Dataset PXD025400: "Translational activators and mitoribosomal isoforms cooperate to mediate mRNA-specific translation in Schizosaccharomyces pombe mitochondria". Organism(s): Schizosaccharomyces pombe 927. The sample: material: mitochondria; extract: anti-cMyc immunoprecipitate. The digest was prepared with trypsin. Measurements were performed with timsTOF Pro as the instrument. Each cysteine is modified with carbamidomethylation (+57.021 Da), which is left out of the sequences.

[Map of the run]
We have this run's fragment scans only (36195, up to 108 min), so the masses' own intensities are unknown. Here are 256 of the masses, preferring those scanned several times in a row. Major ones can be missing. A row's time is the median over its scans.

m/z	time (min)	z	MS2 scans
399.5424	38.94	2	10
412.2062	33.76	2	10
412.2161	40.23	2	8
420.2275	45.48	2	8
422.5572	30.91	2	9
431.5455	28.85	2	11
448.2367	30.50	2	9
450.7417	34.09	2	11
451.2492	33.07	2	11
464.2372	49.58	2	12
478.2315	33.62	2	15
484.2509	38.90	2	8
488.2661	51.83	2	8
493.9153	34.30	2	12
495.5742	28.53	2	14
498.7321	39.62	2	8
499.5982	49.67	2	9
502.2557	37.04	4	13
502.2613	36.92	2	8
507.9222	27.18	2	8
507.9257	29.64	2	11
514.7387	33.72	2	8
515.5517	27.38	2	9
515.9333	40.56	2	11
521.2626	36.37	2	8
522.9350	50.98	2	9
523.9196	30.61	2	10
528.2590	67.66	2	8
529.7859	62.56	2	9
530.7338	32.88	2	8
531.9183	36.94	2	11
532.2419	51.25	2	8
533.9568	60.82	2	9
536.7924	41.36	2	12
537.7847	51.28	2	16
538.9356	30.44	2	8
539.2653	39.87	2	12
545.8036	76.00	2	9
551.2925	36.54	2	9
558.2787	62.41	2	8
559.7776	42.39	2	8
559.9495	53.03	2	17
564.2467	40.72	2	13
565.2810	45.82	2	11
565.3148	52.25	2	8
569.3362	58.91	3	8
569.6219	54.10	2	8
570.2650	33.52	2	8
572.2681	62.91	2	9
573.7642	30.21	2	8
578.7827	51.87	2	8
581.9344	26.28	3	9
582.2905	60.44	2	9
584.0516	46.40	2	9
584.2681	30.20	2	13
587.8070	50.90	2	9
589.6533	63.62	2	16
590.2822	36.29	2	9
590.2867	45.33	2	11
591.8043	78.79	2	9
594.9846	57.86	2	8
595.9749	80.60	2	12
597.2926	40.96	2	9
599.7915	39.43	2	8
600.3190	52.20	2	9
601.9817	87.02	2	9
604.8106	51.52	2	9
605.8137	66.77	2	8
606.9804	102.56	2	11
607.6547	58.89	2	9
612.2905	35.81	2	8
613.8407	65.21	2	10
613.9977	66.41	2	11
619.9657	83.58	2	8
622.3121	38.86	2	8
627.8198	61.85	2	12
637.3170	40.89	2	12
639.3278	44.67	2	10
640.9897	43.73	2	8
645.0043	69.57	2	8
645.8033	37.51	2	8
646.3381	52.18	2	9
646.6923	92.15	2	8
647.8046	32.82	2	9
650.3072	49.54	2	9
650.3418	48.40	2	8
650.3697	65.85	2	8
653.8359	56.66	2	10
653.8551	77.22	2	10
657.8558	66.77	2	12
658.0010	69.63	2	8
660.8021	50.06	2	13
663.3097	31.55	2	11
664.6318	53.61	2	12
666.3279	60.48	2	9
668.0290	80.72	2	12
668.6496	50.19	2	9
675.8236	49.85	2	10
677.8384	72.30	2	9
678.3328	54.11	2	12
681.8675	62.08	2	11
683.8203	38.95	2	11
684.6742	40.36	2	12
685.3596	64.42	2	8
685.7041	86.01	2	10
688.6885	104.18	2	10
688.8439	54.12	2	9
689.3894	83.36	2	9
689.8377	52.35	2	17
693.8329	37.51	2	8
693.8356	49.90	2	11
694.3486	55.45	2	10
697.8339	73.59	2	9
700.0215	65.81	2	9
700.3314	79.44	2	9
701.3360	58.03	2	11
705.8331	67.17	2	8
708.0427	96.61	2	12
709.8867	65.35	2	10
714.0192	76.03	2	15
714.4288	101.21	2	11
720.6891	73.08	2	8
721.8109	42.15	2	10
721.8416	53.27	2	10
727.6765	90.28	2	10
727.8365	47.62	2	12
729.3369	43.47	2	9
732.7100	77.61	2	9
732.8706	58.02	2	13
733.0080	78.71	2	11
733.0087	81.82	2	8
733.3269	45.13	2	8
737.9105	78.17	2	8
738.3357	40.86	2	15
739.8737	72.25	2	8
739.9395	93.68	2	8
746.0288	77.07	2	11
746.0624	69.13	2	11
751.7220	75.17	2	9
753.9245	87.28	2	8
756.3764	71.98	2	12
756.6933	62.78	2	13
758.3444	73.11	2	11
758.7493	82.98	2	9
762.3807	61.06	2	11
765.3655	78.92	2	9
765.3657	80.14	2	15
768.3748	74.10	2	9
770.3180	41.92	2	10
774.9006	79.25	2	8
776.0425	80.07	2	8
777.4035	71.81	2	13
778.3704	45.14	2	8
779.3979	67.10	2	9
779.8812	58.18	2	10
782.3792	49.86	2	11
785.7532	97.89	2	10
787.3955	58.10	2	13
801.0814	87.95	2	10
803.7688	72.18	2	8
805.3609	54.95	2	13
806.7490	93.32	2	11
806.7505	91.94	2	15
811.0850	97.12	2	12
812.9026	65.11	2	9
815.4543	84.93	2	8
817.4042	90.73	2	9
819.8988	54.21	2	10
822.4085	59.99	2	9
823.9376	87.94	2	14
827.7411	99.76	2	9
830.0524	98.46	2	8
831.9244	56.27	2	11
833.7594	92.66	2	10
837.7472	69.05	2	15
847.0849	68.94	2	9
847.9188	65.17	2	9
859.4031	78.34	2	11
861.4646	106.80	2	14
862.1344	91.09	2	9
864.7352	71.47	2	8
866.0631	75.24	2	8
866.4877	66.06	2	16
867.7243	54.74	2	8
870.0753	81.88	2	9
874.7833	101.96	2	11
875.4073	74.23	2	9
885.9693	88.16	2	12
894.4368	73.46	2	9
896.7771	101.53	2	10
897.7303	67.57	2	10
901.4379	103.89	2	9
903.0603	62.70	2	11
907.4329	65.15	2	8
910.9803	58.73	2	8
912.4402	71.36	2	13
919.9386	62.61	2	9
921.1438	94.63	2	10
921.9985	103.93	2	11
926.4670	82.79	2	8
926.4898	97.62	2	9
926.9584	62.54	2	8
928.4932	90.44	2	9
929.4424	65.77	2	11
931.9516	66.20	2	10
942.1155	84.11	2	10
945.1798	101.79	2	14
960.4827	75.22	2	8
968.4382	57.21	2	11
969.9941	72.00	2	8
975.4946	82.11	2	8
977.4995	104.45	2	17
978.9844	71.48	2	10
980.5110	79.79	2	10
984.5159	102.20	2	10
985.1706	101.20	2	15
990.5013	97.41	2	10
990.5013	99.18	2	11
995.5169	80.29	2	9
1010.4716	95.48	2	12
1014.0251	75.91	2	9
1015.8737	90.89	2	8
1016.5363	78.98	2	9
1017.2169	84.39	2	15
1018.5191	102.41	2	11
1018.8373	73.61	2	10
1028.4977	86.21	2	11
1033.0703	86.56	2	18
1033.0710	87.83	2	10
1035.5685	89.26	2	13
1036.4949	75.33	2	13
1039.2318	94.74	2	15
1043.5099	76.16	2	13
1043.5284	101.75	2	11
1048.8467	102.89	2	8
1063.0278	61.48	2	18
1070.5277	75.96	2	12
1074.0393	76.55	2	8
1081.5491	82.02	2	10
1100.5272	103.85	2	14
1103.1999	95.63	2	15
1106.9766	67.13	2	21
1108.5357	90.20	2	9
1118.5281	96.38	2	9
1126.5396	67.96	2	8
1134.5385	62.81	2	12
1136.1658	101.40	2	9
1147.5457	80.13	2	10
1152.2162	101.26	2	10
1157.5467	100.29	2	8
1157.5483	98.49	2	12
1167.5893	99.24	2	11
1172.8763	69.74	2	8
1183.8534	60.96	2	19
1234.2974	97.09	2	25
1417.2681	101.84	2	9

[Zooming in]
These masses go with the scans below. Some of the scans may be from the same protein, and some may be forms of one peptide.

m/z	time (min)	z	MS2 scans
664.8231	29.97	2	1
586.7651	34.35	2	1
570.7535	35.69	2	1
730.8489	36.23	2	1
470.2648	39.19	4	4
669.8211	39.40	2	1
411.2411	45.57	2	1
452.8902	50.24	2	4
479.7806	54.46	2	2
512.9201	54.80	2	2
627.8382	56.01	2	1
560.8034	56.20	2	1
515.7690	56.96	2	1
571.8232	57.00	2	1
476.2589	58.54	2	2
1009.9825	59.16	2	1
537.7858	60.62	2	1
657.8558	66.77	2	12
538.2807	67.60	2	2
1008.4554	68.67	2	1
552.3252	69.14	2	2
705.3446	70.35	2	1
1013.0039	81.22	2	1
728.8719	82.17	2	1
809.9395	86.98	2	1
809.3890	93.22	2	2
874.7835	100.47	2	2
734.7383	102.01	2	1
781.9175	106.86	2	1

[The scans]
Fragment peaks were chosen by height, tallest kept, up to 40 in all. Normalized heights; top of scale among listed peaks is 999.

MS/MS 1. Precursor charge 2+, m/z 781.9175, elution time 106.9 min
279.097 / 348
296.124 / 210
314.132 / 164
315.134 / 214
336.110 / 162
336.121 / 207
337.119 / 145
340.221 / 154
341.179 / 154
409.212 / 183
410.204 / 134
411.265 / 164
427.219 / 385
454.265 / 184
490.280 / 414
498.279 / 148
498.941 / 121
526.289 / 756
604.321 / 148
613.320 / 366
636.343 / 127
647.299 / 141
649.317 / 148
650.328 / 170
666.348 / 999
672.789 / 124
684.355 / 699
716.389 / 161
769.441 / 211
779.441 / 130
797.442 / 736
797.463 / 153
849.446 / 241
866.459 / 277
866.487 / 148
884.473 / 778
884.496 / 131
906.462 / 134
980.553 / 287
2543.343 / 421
Ion assignments: b7-H2O (666.348), b9 (884.473), b5 (526.289), b8 (797.442), b7 (684.355), b4 (427.219), b6 (613.320), YD internal (279.097), b9-H2O (866.459), a8 (769.441), b3-H2O (296.124), YDG internal (336.121), b4-H2O (409.212), b3 (314.132)
First choice: DPTIVSALSLYDGLV
Confidence: very high
Competing matches: none found

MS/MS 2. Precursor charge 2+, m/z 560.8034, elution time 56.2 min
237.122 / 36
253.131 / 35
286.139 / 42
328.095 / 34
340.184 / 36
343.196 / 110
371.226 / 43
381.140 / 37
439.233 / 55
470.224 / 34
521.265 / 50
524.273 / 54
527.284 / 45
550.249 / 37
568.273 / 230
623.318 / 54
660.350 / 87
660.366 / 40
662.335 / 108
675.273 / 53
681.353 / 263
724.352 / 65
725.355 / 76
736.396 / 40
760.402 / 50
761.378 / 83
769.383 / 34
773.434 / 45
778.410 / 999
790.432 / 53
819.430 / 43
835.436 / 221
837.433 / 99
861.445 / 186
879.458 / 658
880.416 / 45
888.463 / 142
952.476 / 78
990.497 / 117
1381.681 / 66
Ion assignments: y6 (778.410), y7 (879.458), y5 (681.353), y4 (568.273), y7-H2O (861.445), y8-NH3 (990.497), b3 (343.196), y6-NH3 (761.378), y3 (439.233), y6-H2O (760.402)
First choice: LQTPLETYR
Confidence: very high
Competing matches: none found

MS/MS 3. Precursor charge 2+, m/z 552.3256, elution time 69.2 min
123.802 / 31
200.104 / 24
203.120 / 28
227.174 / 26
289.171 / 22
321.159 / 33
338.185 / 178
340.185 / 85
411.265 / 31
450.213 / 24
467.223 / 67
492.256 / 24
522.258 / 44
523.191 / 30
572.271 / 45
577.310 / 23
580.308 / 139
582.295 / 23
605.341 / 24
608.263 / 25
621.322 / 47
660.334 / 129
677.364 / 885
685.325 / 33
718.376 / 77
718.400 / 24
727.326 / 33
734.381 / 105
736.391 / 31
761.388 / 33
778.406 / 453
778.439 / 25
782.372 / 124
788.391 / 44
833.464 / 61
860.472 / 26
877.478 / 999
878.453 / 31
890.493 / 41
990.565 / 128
Ion assignments: y7 (877.478), y5 (677.364), y6 (778.406), y2 (338.185), y4 (580.308), y5-NH3 (660.334), y8 (990.565), PLE internal (340.185), y3 (467.223), y6-NH3 (761.388), y2-NH3 (321.159), b2 (227.174)
First choice: LIVTPLEYR
Confidence: very high
Competing matches: none found

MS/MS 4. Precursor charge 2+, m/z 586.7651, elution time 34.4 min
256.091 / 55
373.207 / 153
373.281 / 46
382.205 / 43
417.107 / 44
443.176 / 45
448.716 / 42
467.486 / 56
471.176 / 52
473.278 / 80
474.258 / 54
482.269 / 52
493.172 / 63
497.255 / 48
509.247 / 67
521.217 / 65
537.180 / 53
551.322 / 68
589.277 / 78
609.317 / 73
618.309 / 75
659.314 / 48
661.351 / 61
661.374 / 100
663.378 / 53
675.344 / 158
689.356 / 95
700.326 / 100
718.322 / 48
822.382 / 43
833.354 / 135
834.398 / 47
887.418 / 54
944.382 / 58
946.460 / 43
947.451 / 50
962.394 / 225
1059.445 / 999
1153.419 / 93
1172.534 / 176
Ion assignments: y9 (1059.445), y8 (962.394), precursor (1172.534), y3 (373.207), y7 (833.354), y5 (589.277), y9-H2O 2+ (521.217), y8-H2O (944.382), y4 (474.258), y6 (718.322), EDTP internal (443.176)
First choice: LPEDEDTPEK
Confidence: very high
Competing matches: none found

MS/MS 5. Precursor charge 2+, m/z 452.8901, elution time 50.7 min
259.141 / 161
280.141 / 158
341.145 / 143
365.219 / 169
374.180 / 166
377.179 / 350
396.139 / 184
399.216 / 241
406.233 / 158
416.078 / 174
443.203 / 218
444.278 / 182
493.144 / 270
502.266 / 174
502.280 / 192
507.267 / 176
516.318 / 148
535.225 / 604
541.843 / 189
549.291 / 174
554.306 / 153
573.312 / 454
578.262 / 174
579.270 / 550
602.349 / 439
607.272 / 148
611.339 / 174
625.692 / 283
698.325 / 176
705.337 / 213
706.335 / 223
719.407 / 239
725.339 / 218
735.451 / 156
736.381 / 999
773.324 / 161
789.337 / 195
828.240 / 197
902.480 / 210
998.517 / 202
Ion assignments: nothing assigned
First choice: no peptide assigned

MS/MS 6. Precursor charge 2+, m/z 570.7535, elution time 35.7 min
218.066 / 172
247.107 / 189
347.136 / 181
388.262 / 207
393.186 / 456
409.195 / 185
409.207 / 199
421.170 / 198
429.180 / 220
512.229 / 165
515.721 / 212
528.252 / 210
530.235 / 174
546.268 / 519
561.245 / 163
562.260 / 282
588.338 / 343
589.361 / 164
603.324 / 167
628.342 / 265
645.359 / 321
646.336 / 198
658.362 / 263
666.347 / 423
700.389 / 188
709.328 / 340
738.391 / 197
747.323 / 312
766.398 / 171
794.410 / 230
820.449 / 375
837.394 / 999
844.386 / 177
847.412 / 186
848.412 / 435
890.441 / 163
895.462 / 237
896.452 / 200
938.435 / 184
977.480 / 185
Ion assignments: y7 (837.394), y4 (546.268), y5 (709.328), y4-H2O (528.252), y3 (409.207), y8 (938.435)
First choice: DSTGAYHFDK
Confidence: very high
Competing matches: none found

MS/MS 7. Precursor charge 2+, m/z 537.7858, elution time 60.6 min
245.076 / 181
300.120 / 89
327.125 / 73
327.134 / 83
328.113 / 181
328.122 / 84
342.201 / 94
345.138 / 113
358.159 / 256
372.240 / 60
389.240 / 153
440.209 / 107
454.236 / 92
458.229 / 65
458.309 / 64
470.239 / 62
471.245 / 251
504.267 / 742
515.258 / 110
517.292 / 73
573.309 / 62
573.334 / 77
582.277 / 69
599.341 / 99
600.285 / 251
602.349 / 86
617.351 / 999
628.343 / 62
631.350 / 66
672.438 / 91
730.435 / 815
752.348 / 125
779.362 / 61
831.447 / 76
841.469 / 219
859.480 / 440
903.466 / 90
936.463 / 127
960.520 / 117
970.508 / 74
Ion assignments: y5 (617.351), y6 (730.435), y4 (504.267), y7 (859.480), LDE internal (358.159), EILD internal (471.245), y7-H2O (841.469), b3-NH3 (328.113), DE internal (245.076), y3 (389.240), y8 (960.520), b3 (345.138), y5-H2O (599.341), ILD internal (342.201), b3-H2O (327.134), b4 (458.229)
First choice: NTEILDEIK
Confidence: very high
Competing matches: none found

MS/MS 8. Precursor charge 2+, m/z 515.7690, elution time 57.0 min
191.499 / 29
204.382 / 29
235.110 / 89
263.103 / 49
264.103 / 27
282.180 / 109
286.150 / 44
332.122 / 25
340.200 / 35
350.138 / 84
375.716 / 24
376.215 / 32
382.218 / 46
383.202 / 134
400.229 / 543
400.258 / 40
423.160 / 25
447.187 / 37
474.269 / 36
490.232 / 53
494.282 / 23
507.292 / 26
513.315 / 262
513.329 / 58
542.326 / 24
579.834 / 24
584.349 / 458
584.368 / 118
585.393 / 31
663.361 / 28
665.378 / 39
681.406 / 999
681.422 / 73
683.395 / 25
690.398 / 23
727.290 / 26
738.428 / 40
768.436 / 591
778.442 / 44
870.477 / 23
Ion assignments: y6 (681.406), y7 (768.436), y3 (400.229), y5 (584.349), y4 (513.315), y3-NH3 (383.202), PAL internal (282.180), a2 (235.110), b3 (350.138), b2 (263.103), y3-H2O (382.218), y2-NH3 (286.150), b4 (447.187), PALPQ internal (507.292), b3-H2O (332.122), y7-H2O 2+ (375.716)
First choice: DFSPALPQR
Confidence: very high
Competing matches: none found

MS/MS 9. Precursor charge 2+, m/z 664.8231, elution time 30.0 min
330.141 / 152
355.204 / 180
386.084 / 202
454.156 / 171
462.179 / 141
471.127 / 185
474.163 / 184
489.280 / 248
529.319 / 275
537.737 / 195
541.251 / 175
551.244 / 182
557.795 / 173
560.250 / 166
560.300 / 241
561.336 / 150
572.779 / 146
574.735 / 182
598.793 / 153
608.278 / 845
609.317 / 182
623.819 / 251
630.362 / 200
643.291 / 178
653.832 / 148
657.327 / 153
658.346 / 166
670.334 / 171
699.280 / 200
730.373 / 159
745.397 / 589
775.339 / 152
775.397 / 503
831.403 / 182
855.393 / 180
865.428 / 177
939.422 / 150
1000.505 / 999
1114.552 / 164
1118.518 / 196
Relative to scan 4, this peptide measures about 156.12 Da heavier. Moved by the same mass: that scan's y3 to 529.319 (y4 here), y4 to 630.362 (y5 here), y5 to 745.397 (y6 here), y8 to 1118.518 (y9 here).
Ion assignments: y10 2+ (608.278), y6 (745.397), y4 (529.319), y5 (630.362), b6 (699.280), y9 (1118.518), y9-NH3 2+ (551.244), PEK internal (355.204)
First choice: LPEDEDTPEKR
Confidence: very high
Competing matches: none found

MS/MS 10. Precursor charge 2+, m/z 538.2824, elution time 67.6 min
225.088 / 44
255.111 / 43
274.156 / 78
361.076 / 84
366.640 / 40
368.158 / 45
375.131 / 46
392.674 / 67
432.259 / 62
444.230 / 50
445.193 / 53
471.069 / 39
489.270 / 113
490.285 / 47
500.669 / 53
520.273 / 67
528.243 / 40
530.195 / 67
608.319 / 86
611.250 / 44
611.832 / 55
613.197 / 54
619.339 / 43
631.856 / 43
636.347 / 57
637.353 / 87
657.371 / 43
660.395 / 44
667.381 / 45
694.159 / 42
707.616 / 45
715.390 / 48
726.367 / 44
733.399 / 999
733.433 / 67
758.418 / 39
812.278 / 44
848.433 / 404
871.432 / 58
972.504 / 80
Ion assignments: y7 (733.399), y8 (848.433), y5 (489.270), y4 (432.259), y6 (636.347), y7-H2O (715.390)
First choice: NIDPFGGLSR
Confidence: very high
Competing matches: none found

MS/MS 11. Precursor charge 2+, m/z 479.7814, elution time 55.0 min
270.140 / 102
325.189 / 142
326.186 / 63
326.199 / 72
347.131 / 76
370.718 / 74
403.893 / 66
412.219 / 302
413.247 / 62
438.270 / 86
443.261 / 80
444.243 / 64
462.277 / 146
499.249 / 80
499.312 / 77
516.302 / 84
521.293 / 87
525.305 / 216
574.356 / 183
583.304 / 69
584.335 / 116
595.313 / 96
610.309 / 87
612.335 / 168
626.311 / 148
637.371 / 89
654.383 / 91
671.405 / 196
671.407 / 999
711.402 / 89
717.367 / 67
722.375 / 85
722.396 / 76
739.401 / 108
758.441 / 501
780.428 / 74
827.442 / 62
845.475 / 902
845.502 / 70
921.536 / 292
Ion assignments: y6 (671.407), y8 (845.475), y7 (758.441), SPIN internal (412.219), PINIS internal (525.305), y5 (574.356), b6 (612.335), PIN internal (325.189), b6-NH3 (595.313), y6-NH3 (654.383), PINI internal (438.270), y4-H2O (443.261), y7-H2O 2+ (370.718), y4-NH3 (444.243)
First choice: LSSPINISK
Confidence: very high
Competing matches: none found

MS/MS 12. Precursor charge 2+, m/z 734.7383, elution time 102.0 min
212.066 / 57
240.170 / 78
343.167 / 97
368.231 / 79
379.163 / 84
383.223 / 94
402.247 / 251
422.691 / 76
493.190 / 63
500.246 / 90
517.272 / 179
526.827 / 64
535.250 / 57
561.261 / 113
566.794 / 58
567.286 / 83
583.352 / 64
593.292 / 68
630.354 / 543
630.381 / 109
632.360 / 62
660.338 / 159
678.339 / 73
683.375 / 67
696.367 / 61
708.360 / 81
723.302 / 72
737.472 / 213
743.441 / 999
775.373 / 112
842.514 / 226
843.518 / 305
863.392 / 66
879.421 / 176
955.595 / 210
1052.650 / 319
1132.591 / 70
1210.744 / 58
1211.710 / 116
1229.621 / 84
Ion assignments: nothing assigned
First choice: unidentified

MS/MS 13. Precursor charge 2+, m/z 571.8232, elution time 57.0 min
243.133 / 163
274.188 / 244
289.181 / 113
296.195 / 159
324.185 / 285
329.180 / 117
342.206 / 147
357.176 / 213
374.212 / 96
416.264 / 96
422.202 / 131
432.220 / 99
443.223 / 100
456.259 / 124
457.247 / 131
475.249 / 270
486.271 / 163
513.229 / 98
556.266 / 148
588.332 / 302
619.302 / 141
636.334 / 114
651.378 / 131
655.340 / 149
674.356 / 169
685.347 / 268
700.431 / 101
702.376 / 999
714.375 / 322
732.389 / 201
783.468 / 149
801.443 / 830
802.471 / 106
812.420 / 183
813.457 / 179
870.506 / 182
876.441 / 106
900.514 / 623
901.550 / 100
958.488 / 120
Ion assignments: y6 (702.376), y7 (801.443), y8 (900.514), y5 (588.332), y4 (475.249), y6-NH3 (685.347), NIE internal (357.176), b2 (243.133), b3 (342.206), y3-NH3 (329.180)
First choice: EIVVNIEQAK
Confidence: very high
Competing matches: none found

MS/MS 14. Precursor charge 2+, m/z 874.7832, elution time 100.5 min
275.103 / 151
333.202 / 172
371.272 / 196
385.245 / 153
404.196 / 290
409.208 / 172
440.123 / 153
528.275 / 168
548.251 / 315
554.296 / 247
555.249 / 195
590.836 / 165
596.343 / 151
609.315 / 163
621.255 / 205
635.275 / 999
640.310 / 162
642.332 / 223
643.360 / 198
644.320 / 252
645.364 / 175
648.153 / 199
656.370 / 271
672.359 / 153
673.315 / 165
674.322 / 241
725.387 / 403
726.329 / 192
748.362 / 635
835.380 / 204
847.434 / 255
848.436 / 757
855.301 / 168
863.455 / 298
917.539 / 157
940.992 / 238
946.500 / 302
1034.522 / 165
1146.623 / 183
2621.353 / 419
Ion assignments: nothing assigned
First choice: none found

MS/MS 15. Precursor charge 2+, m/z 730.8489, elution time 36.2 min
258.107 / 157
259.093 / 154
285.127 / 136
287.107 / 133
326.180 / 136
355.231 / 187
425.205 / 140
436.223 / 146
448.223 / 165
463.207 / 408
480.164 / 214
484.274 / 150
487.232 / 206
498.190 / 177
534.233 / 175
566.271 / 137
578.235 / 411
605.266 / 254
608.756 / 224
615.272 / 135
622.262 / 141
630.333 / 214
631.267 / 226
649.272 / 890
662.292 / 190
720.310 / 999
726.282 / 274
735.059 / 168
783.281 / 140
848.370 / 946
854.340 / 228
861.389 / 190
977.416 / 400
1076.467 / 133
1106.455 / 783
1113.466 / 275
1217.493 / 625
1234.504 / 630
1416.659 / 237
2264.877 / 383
Ion assignments: y6 (720.310), y7 (848.370), y5 (649.272), y9 (1106.455), y10 (1234.504), y10-NH3 (1217.493), y4 (578.235), y3 (463.207), y8 (977.416), y5-H2O (631.267), y10-H2O 2+ (608.756), b3 (355.231), QE internal (258.107), EE internal (259.093), b4 (484.274)
First choice: ILQEEQAADCQR
Confidence: very high
Competing matches: none found

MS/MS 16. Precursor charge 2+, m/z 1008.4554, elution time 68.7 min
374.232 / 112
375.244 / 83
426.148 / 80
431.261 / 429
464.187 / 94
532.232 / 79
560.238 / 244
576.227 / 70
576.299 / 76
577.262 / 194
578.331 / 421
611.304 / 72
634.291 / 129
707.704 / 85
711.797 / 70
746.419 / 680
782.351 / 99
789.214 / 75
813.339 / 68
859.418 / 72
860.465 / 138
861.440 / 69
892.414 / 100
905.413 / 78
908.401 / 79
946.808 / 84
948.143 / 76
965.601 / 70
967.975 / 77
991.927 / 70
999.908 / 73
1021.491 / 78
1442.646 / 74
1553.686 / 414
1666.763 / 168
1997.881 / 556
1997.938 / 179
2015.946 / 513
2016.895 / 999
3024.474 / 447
Ion assignments: y8 (746.419), y5 (431.261), y6 (578.331), b5-NH3 (560.238), b5 (577.262), y16 (1666.763), y9 (860.465), b6 (634.291)
First choice: SFDNIGQM(ox)SCNPAFGGIGK
Confidence: very high
Competing matches: none found

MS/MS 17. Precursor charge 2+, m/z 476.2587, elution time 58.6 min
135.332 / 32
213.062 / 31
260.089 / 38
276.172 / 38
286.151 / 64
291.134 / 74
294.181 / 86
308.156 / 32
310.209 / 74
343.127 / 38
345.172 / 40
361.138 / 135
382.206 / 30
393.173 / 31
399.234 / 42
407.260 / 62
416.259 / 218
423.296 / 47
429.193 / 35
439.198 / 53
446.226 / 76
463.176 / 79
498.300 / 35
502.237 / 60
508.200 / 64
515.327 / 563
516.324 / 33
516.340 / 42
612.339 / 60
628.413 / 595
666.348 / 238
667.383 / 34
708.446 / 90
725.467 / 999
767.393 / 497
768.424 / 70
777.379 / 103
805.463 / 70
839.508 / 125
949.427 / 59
Ion assignments: y7 (767.393), y6 (666.348), y2 (294.181), y3 (407.260), y2-H2O (276.172)
First choice: ALTGSDIFK
Confidence: very high
Competing matches: none found

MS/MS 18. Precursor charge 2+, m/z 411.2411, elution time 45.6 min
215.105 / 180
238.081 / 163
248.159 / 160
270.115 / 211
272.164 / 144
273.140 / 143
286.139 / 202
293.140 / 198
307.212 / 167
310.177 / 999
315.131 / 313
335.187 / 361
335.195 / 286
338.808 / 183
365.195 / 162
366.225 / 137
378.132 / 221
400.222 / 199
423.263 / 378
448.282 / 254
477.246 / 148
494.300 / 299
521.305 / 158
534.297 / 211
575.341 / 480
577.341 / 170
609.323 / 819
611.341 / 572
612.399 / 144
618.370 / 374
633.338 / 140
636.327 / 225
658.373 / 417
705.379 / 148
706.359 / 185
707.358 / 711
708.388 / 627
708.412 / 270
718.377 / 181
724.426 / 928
Ion assignments: y2 (310.177), y5 (609.323), y6 (708.388), y3 (423.263), y4 (494.300), VDA internal (286.139)
First choice: IVDAIYK
Confidence: very high
Competing matches: none found

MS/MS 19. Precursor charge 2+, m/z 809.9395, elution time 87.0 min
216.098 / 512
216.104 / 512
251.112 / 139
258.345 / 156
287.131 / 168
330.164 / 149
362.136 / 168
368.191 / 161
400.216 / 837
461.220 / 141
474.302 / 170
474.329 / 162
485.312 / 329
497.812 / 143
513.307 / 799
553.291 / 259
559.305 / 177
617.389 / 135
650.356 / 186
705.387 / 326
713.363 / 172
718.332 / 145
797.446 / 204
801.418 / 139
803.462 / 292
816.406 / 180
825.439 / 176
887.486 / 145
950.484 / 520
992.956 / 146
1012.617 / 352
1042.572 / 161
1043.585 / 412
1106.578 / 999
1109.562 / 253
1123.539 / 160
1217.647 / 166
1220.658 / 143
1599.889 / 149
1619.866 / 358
Ion assignments: y10 (1106.578), b4 (400.216), b5 (513.307), y8 (950.484), b2 (216.098), y7 (803.462), b6-NH3 (553.291), b3 (287.131), M(ox)VD internal (362.136), y4 (474.329), y10-CH4SO (1042.572), precursor-NH3 2+ (801.418)
First choice: NTALLGVM(ox)VDDLITK
Confidence: very high
Competing matches: none found

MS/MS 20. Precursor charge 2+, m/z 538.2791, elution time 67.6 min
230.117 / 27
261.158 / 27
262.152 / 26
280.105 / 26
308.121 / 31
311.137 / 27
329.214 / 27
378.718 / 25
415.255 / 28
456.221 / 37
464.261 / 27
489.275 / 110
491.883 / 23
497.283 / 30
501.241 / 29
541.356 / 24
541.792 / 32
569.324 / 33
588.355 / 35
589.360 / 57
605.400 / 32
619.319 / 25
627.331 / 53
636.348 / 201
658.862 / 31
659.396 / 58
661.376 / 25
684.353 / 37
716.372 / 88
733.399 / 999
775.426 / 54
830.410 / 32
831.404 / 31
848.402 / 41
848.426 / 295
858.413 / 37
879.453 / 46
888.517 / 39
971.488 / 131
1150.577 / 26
The same precursor as scan 10 and at about the same time. Recurring here: that scan's y5, y6, y7 and y8.
Ion assignments: y7 (733.399), y8 (848.426), y6 (636.348), y5 (489.275), y7-NH3 (716.372), y8-H2O (830.410), y8-NH3 (831.404), y2 (262.152), y6-NH3 (619.319)
First choice: NIDPFGGLSR
Confidence: very high
Competing matches: none found

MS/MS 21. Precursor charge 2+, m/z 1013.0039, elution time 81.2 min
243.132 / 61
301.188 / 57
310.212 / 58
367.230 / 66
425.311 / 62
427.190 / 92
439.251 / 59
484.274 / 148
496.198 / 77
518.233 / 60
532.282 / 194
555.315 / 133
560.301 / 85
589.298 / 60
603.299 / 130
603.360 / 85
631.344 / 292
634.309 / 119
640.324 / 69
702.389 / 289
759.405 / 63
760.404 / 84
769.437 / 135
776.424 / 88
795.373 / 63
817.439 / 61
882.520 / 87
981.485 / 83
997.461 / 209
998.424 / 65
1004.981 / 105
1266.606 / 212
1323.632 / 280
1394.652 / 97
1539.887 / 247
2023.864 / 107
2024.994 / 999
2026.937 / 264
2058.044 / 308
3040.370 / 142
Ion assignments: precursor (2024.994), b6 (631.344), b7 (702.389), y13 (1323.632), y12 (1266.606), y9 (997.461), b5 (484.274), y14 (1394.652), b8 (759.405), b2 (243.132)
First choice: LEAVAFAGPTAGESDFSLSR
Confidence: high
Competing matches: none found

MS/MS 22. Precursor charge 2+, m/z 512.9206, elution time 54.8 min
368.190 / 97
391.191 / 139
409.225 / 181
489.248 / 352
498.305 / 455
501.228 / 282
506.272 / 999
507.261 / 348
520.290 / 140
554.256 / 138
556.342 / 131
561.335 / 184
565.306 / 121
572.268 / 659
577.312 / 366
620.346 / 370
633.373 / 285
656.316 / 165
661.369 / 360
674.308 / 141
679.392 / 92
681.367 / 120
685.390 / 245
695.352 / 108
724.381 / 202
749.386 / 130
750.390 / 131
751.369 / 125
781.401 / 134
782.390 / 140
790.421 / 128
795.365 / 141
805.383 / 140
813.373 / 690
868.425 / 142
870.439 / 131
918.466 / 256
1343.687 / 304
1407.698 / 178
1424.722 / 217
Ion assignments: nothing assigned
First choice: unknown

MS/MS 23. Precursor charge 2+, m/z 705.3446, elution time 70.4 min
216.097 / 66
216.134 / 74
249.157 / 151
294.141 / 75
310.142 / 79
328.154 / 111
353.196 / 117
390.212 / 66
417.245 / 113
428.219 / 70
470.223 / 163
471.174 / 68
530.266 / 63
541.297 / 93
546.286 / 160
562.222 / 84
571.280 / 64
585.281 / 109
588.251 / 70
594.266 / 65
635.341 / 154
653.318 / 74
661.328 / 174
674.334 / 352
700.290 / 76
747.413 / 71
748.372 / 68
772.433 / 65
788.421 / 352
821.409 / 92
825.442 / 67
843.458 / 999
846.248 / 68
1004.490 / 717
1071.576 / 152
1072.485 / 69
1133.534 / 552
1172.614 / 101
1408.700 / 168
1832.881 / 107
Ion assignments: y8 (1004.490), y9 (1133.534), y6 (788.421), y4 (546.286), a2 (249.157), y3 (417.245)
First choice: YIESELEELER
Confidence: very high
Competing matches: none found

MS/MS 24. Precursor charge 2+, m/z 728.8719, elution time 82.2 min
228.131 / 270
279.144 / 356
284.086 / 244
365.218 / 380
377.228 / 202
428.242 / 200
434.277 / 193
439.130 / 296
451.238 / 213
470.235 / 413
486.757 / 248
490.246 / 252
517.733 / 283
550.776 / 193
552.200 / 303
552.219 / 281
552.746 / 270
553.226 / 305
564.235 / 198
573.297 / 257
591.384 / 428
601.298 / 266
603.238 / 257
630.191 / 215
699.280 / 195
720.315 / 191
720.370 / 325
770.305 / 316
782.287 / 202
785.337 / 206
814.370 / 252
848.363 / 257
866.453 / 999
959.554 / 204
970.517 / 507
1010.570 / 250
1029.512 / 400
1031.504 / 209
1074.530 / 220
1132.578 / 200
Ion assignments: y7 (866.453), y5 (591.384), y8 (1029.512), y3 (365.218), precursor-NH3 2+ (720.370), YCD internal (439.130), b5-H2O (573.297), b7-H2O (848.363), b9-H2O (1074.530)
First choice: QSVIYCDLIFAK
Confidence: high
Competing matches: none found

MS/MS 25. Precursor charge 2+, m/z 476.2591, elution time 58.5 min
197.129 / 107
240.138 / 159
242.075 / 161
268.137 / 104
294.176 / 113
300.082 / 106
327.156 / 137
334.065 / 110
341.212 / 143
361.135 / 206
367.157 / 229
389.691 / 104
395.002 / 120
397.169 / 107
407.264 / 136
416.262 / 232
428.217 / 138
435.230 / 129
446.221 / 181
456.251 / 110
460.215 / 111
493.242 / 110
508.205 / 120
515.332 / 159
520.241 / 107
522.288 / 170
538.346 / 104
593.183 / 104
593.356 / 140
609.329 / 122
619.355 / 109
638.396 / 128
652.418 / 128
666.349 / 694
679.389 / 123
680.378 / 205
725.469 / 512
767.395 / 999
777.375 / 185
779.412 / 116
The same precursor as scan 17 and at about the same time. Recurring here: scan 17's y2, y3, y6 and y7.
Ion assignments: y7 (767.395), y6 (666.349), TGSD internal (361.135), y4 (522.288), y3 (407.264), y5 (609.329), y2 (294.176)
First choice: ALTGSDIFK
Confidence: very high
Competing matches: none found

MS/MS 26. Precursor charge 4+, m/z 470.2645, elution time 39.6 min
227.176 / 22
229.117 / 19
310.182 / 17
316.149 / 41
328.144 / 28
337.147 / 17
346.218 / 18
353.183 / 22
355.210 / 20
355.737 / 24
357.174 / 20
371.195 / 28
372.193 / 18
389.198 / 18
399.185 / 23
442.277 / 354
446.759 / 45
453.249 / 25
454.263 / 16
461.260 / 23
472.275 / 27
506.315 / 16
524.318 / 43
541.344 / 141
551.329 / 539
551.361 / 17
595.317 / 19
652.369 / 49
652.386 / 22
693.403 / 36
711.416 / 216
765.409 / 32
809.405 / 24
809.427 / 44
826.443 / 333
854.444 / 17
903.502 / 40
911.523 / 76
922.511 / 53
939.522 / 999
Ion assignments: nothing assigned
First choice: unidentified

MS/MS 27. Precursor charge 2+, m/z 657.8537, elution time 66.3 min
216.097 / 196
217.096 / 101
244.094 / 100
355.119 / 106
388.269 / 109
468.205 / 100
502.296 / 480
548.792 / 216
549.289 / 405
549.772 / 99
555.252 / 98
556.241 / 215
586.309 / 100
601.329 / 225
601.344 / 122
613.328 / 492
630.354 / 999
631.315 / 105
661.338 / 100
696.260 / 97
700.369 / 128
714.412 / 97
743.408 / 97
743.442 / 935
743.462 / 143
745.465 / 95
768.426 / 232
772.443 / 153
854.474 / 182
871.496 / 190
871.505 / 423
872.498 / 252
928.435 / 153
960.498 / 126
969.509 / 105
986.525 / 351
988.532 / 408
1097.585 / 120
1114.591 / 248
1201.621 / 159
Ion assignments: y5 (630.354), y6 (743.442), y5-NH3 (613.328), y4 (502.296), y9-NH3 2+ (549.289), y8 (986.525), y9 (1114.591), y9-H2O 2+ (548.792), SQ internal (216.097), y7 (871.496), y7-NH3 (854.474), y10 (1201.621), b8 (928.435), y8-NH3 (969.509), QD internal (244.094)
First choice: LSQDQLQDLVR
Confidence: very high
Competing matches: none found

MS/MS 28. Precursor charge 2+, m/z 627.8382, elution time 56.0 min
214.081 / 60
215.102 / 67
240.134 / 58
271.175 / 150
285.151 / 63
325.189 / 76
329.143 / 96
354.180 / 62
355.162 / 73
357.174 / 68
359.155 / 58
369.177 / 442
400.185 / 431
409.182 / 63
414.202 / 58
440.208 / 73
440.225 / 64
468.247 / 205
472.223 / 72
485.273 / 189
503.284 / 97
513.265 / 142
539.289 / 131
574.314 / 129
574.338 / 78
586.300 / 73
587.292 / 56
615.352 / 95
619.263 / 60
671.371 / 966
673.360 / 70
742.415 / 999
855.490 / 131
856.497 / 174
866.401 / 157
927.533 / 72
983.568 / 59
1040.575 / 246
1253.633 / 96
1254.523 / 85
Ion assignments: y8 (742.415), y7 (671.371), PAAE internal (369.177), b5 (400.185), y12 (1040.575), PAAEV internal (468.247), y5-H2O (485.273), b6 (513.265), y9 (855.490), y6 (574.314), y5 (503.284), b4 (329.143), AEVG internal (357.174), b2 (215.102), y11 (983.568), APA internal (240.134)
First choice: DVGGAIAPAAEVGK
Confidence: very high
Competing matches: none found

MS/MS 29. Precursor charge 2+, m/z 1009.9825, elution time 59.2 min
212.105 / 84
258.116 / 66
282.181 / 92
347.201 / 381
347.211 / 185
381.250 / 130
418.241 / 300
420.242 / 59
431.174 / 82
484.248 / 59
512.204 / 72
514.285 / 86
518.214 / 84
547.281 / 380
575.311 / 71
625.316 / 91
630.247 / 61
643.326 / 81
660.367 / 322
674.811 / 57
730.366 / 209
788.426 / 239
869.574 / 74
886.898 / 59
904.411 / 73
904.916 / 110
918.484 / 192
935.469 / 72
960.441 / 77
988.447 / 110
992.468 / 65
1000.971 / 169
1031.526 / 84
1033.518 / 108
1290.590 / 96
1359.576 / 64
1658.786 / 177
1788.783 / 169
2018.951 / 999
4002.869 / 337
Ion assignments: precursor (2018.951), y3 (347.201), y5 (547.281), y6 (660.367), y4 (418.241), y7 (788.426), b7 (730.366), precursor-H2O 2+ (1000.971), y16-H2O (1788.783), b4-H2O (381.250), b9 (988.447), b3-H2O (282.181), b6-H2O (625.316), b5 (514.285), y9 (1031.526), SVDE internal (431.174), b6 (643.326), y17 2+ (960.441), b12 (1359.576)
First choice: VISVDESEENEQLEATAR
Confidence: very high
Competing matches: none found

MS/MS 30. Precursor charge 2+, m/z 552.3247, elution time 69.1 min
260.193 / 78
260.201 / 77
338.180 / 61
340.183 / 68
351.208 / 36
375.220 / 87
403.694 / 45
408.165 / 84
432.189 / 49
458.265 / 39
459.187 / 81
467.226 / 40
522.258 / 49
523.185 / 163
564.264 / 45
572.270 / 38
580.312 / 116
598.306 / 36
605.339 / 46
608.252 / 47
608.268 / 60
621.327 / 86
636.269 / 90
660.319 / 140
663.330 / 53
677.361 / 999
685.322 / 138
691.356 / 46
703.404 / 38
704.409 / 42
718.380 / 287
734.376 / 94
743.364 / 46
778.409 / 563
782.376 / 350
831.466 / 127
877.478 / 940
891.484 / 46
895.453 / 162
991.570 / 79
Same precursor as scan 3 and at about the same time. Recurring here: scan 3's y2, y3, y4, y5, y6 and y7.
Ion assignments: y5 (677.361), y7 (877.478), y6 (778.409), y4 (580.312), y2 (338.180), y3 (467.226)
First choice: LIVTPLEYR
Confidence: very high
Competing matches: none found

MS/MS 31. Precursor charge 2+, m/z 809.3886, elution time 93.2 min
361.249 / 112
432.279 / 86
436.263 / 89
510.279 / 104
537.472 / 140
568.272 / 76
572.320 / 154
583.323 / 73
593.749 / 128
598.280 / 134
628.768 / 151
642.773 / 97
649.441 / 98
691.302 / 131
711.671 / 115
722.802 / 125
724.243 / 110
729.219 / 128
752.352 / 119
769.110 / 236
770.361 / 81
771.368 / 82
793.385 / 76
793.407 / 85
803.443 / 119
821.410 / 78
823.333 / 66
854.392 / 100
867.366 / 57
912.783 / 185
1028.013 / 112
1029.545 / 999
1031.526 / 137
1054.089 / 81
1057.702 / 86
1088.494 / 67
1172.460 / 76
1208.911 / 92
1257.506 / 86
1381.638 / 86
Ion assignments: nothing assigned
First choice: no confident match

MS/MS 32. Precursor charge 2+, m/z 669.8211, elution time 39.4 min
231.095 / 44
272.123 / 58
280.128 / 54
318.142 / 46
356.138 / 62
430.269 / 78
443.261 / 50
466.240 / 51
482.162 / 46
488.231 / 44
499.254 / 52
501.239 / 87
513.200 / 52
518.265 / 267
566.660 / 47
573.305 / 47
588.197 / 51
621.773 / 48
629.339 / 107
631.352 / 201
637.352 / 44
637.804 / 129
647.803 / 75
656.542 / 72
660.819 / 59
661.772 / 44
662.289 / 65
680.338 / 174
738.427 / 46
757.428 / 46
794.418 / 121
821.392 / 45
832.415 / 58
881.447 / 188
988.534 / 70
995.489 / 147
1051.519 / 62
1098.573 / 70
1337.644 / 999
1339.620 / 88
Ion assignments: y5 (518.265), y6 (631.352), y8 (881.447), y9 (995.489), y7 (794.418), y5-NH3 (501.239), precursor-H2O 2+ (660.819), b7 (821.392)
First choice: NQTNSYLSAANR
Confidence: high
Competing matches: none found

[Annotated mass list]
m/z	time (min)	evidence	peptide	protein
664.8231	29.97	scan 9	LPEDEDTPEKR	ncs1
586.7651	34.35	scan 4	LPEDEDTPEK	ncs1
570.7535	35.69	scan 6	DSTGAYHFDK	SPCC61.05
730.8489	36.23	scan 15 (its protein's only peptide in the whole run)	ILQEEQAADCQR	brr6 (rests on one peptide)
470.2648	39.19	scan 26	unassigned	-
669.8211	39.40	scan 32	NQTNSYLSAANR	vps17
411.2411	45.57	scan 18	IVDAIYK	ncs1
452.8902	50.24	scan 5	unassigned	-
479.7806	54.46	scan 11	LSSPINISK	mto1
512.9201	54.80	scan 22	unassigned	-
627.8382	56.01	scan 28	DVGGAIAPAAEVGK	vma8
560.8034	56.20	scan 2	LQTPLETYR	SPCC61.05
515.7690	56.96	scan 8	DFSPALPQR	mto1
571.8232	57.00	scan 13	EIVVNIEQAK	vma8
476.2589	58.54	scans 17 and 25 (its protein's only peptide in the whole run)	ALTGSDIFK	pmp3 (rests on one peptide)
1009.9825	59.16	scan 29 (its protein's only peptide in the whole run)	VISVDESEENEQLEATAR	csn12 (rests on one peptide)
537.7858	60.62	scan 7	NTEILDEIK	SPCC61.05
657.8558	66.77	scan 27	LSQDQLQDLVR	ncs1
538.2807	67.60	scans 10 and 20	NIDPFGGLSR	vps17
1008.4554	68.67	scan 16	SFDNIGQM(ox)SCNPAFGGIGK	mto1
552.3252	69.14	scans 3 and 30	LIVTPLEYR	SPCC61.05
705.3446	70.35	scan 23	YIESELEELER	vma8
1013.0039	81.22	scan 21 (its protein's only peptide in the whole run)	LEAVAFAGPTAGESDFSLSR	SPAC17G6.11c (rests on one peptide)
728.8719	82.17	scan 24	QSVIYCDLIFAK	SPCC61.05
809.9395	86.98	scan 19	NTALLGVM(ox)VDDLITK	mto1
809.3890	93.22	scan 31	unassigned	-
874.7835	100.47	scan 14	unassigned	-
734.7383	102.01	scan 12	unassigned	-
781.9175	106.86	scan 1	DPTIVSALSLYDGLV	ncs1

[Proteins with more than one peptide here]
- Scans 1, 4, 9, 18 and 27: 5 peptides of Calcium-binding protein NCS-1 (ncs1, Q09711). These scans cover residues 8-18, 124-130, 138-148 and 176-190 of its 190 residues.
- Scans 2, 3, 6, 7, 24 and 30: 5 peptides of Uncharacterized membrane protein C61.05 (SPCC61.05, O94349). These scans cover residues 44-62, 69-80, 109-117 and 124-132 of its 469 residues.
- Scans 8, 11, 16 and 19: 4 peptides of Protein MTO1 homolog, mitochondrial (mto1, O13670). These scans cover residues 48-66, 221-229, 250-258 and 424-438 of its 666 residues.
- Scans 10, 20 and 32: 2 peptides of Vacuolar protein sorting-associated protein 17 (vps17, Q9URW7). These scans cover residues 359-370 and 456-465 of its 549 residues.
- Scans 13, 23 and 28: 3 peptides of V-type proton ATPase subunit D (vma8, O59823). These scans cover residues 46-55, 188-198 and 237-250 of its 285 residues.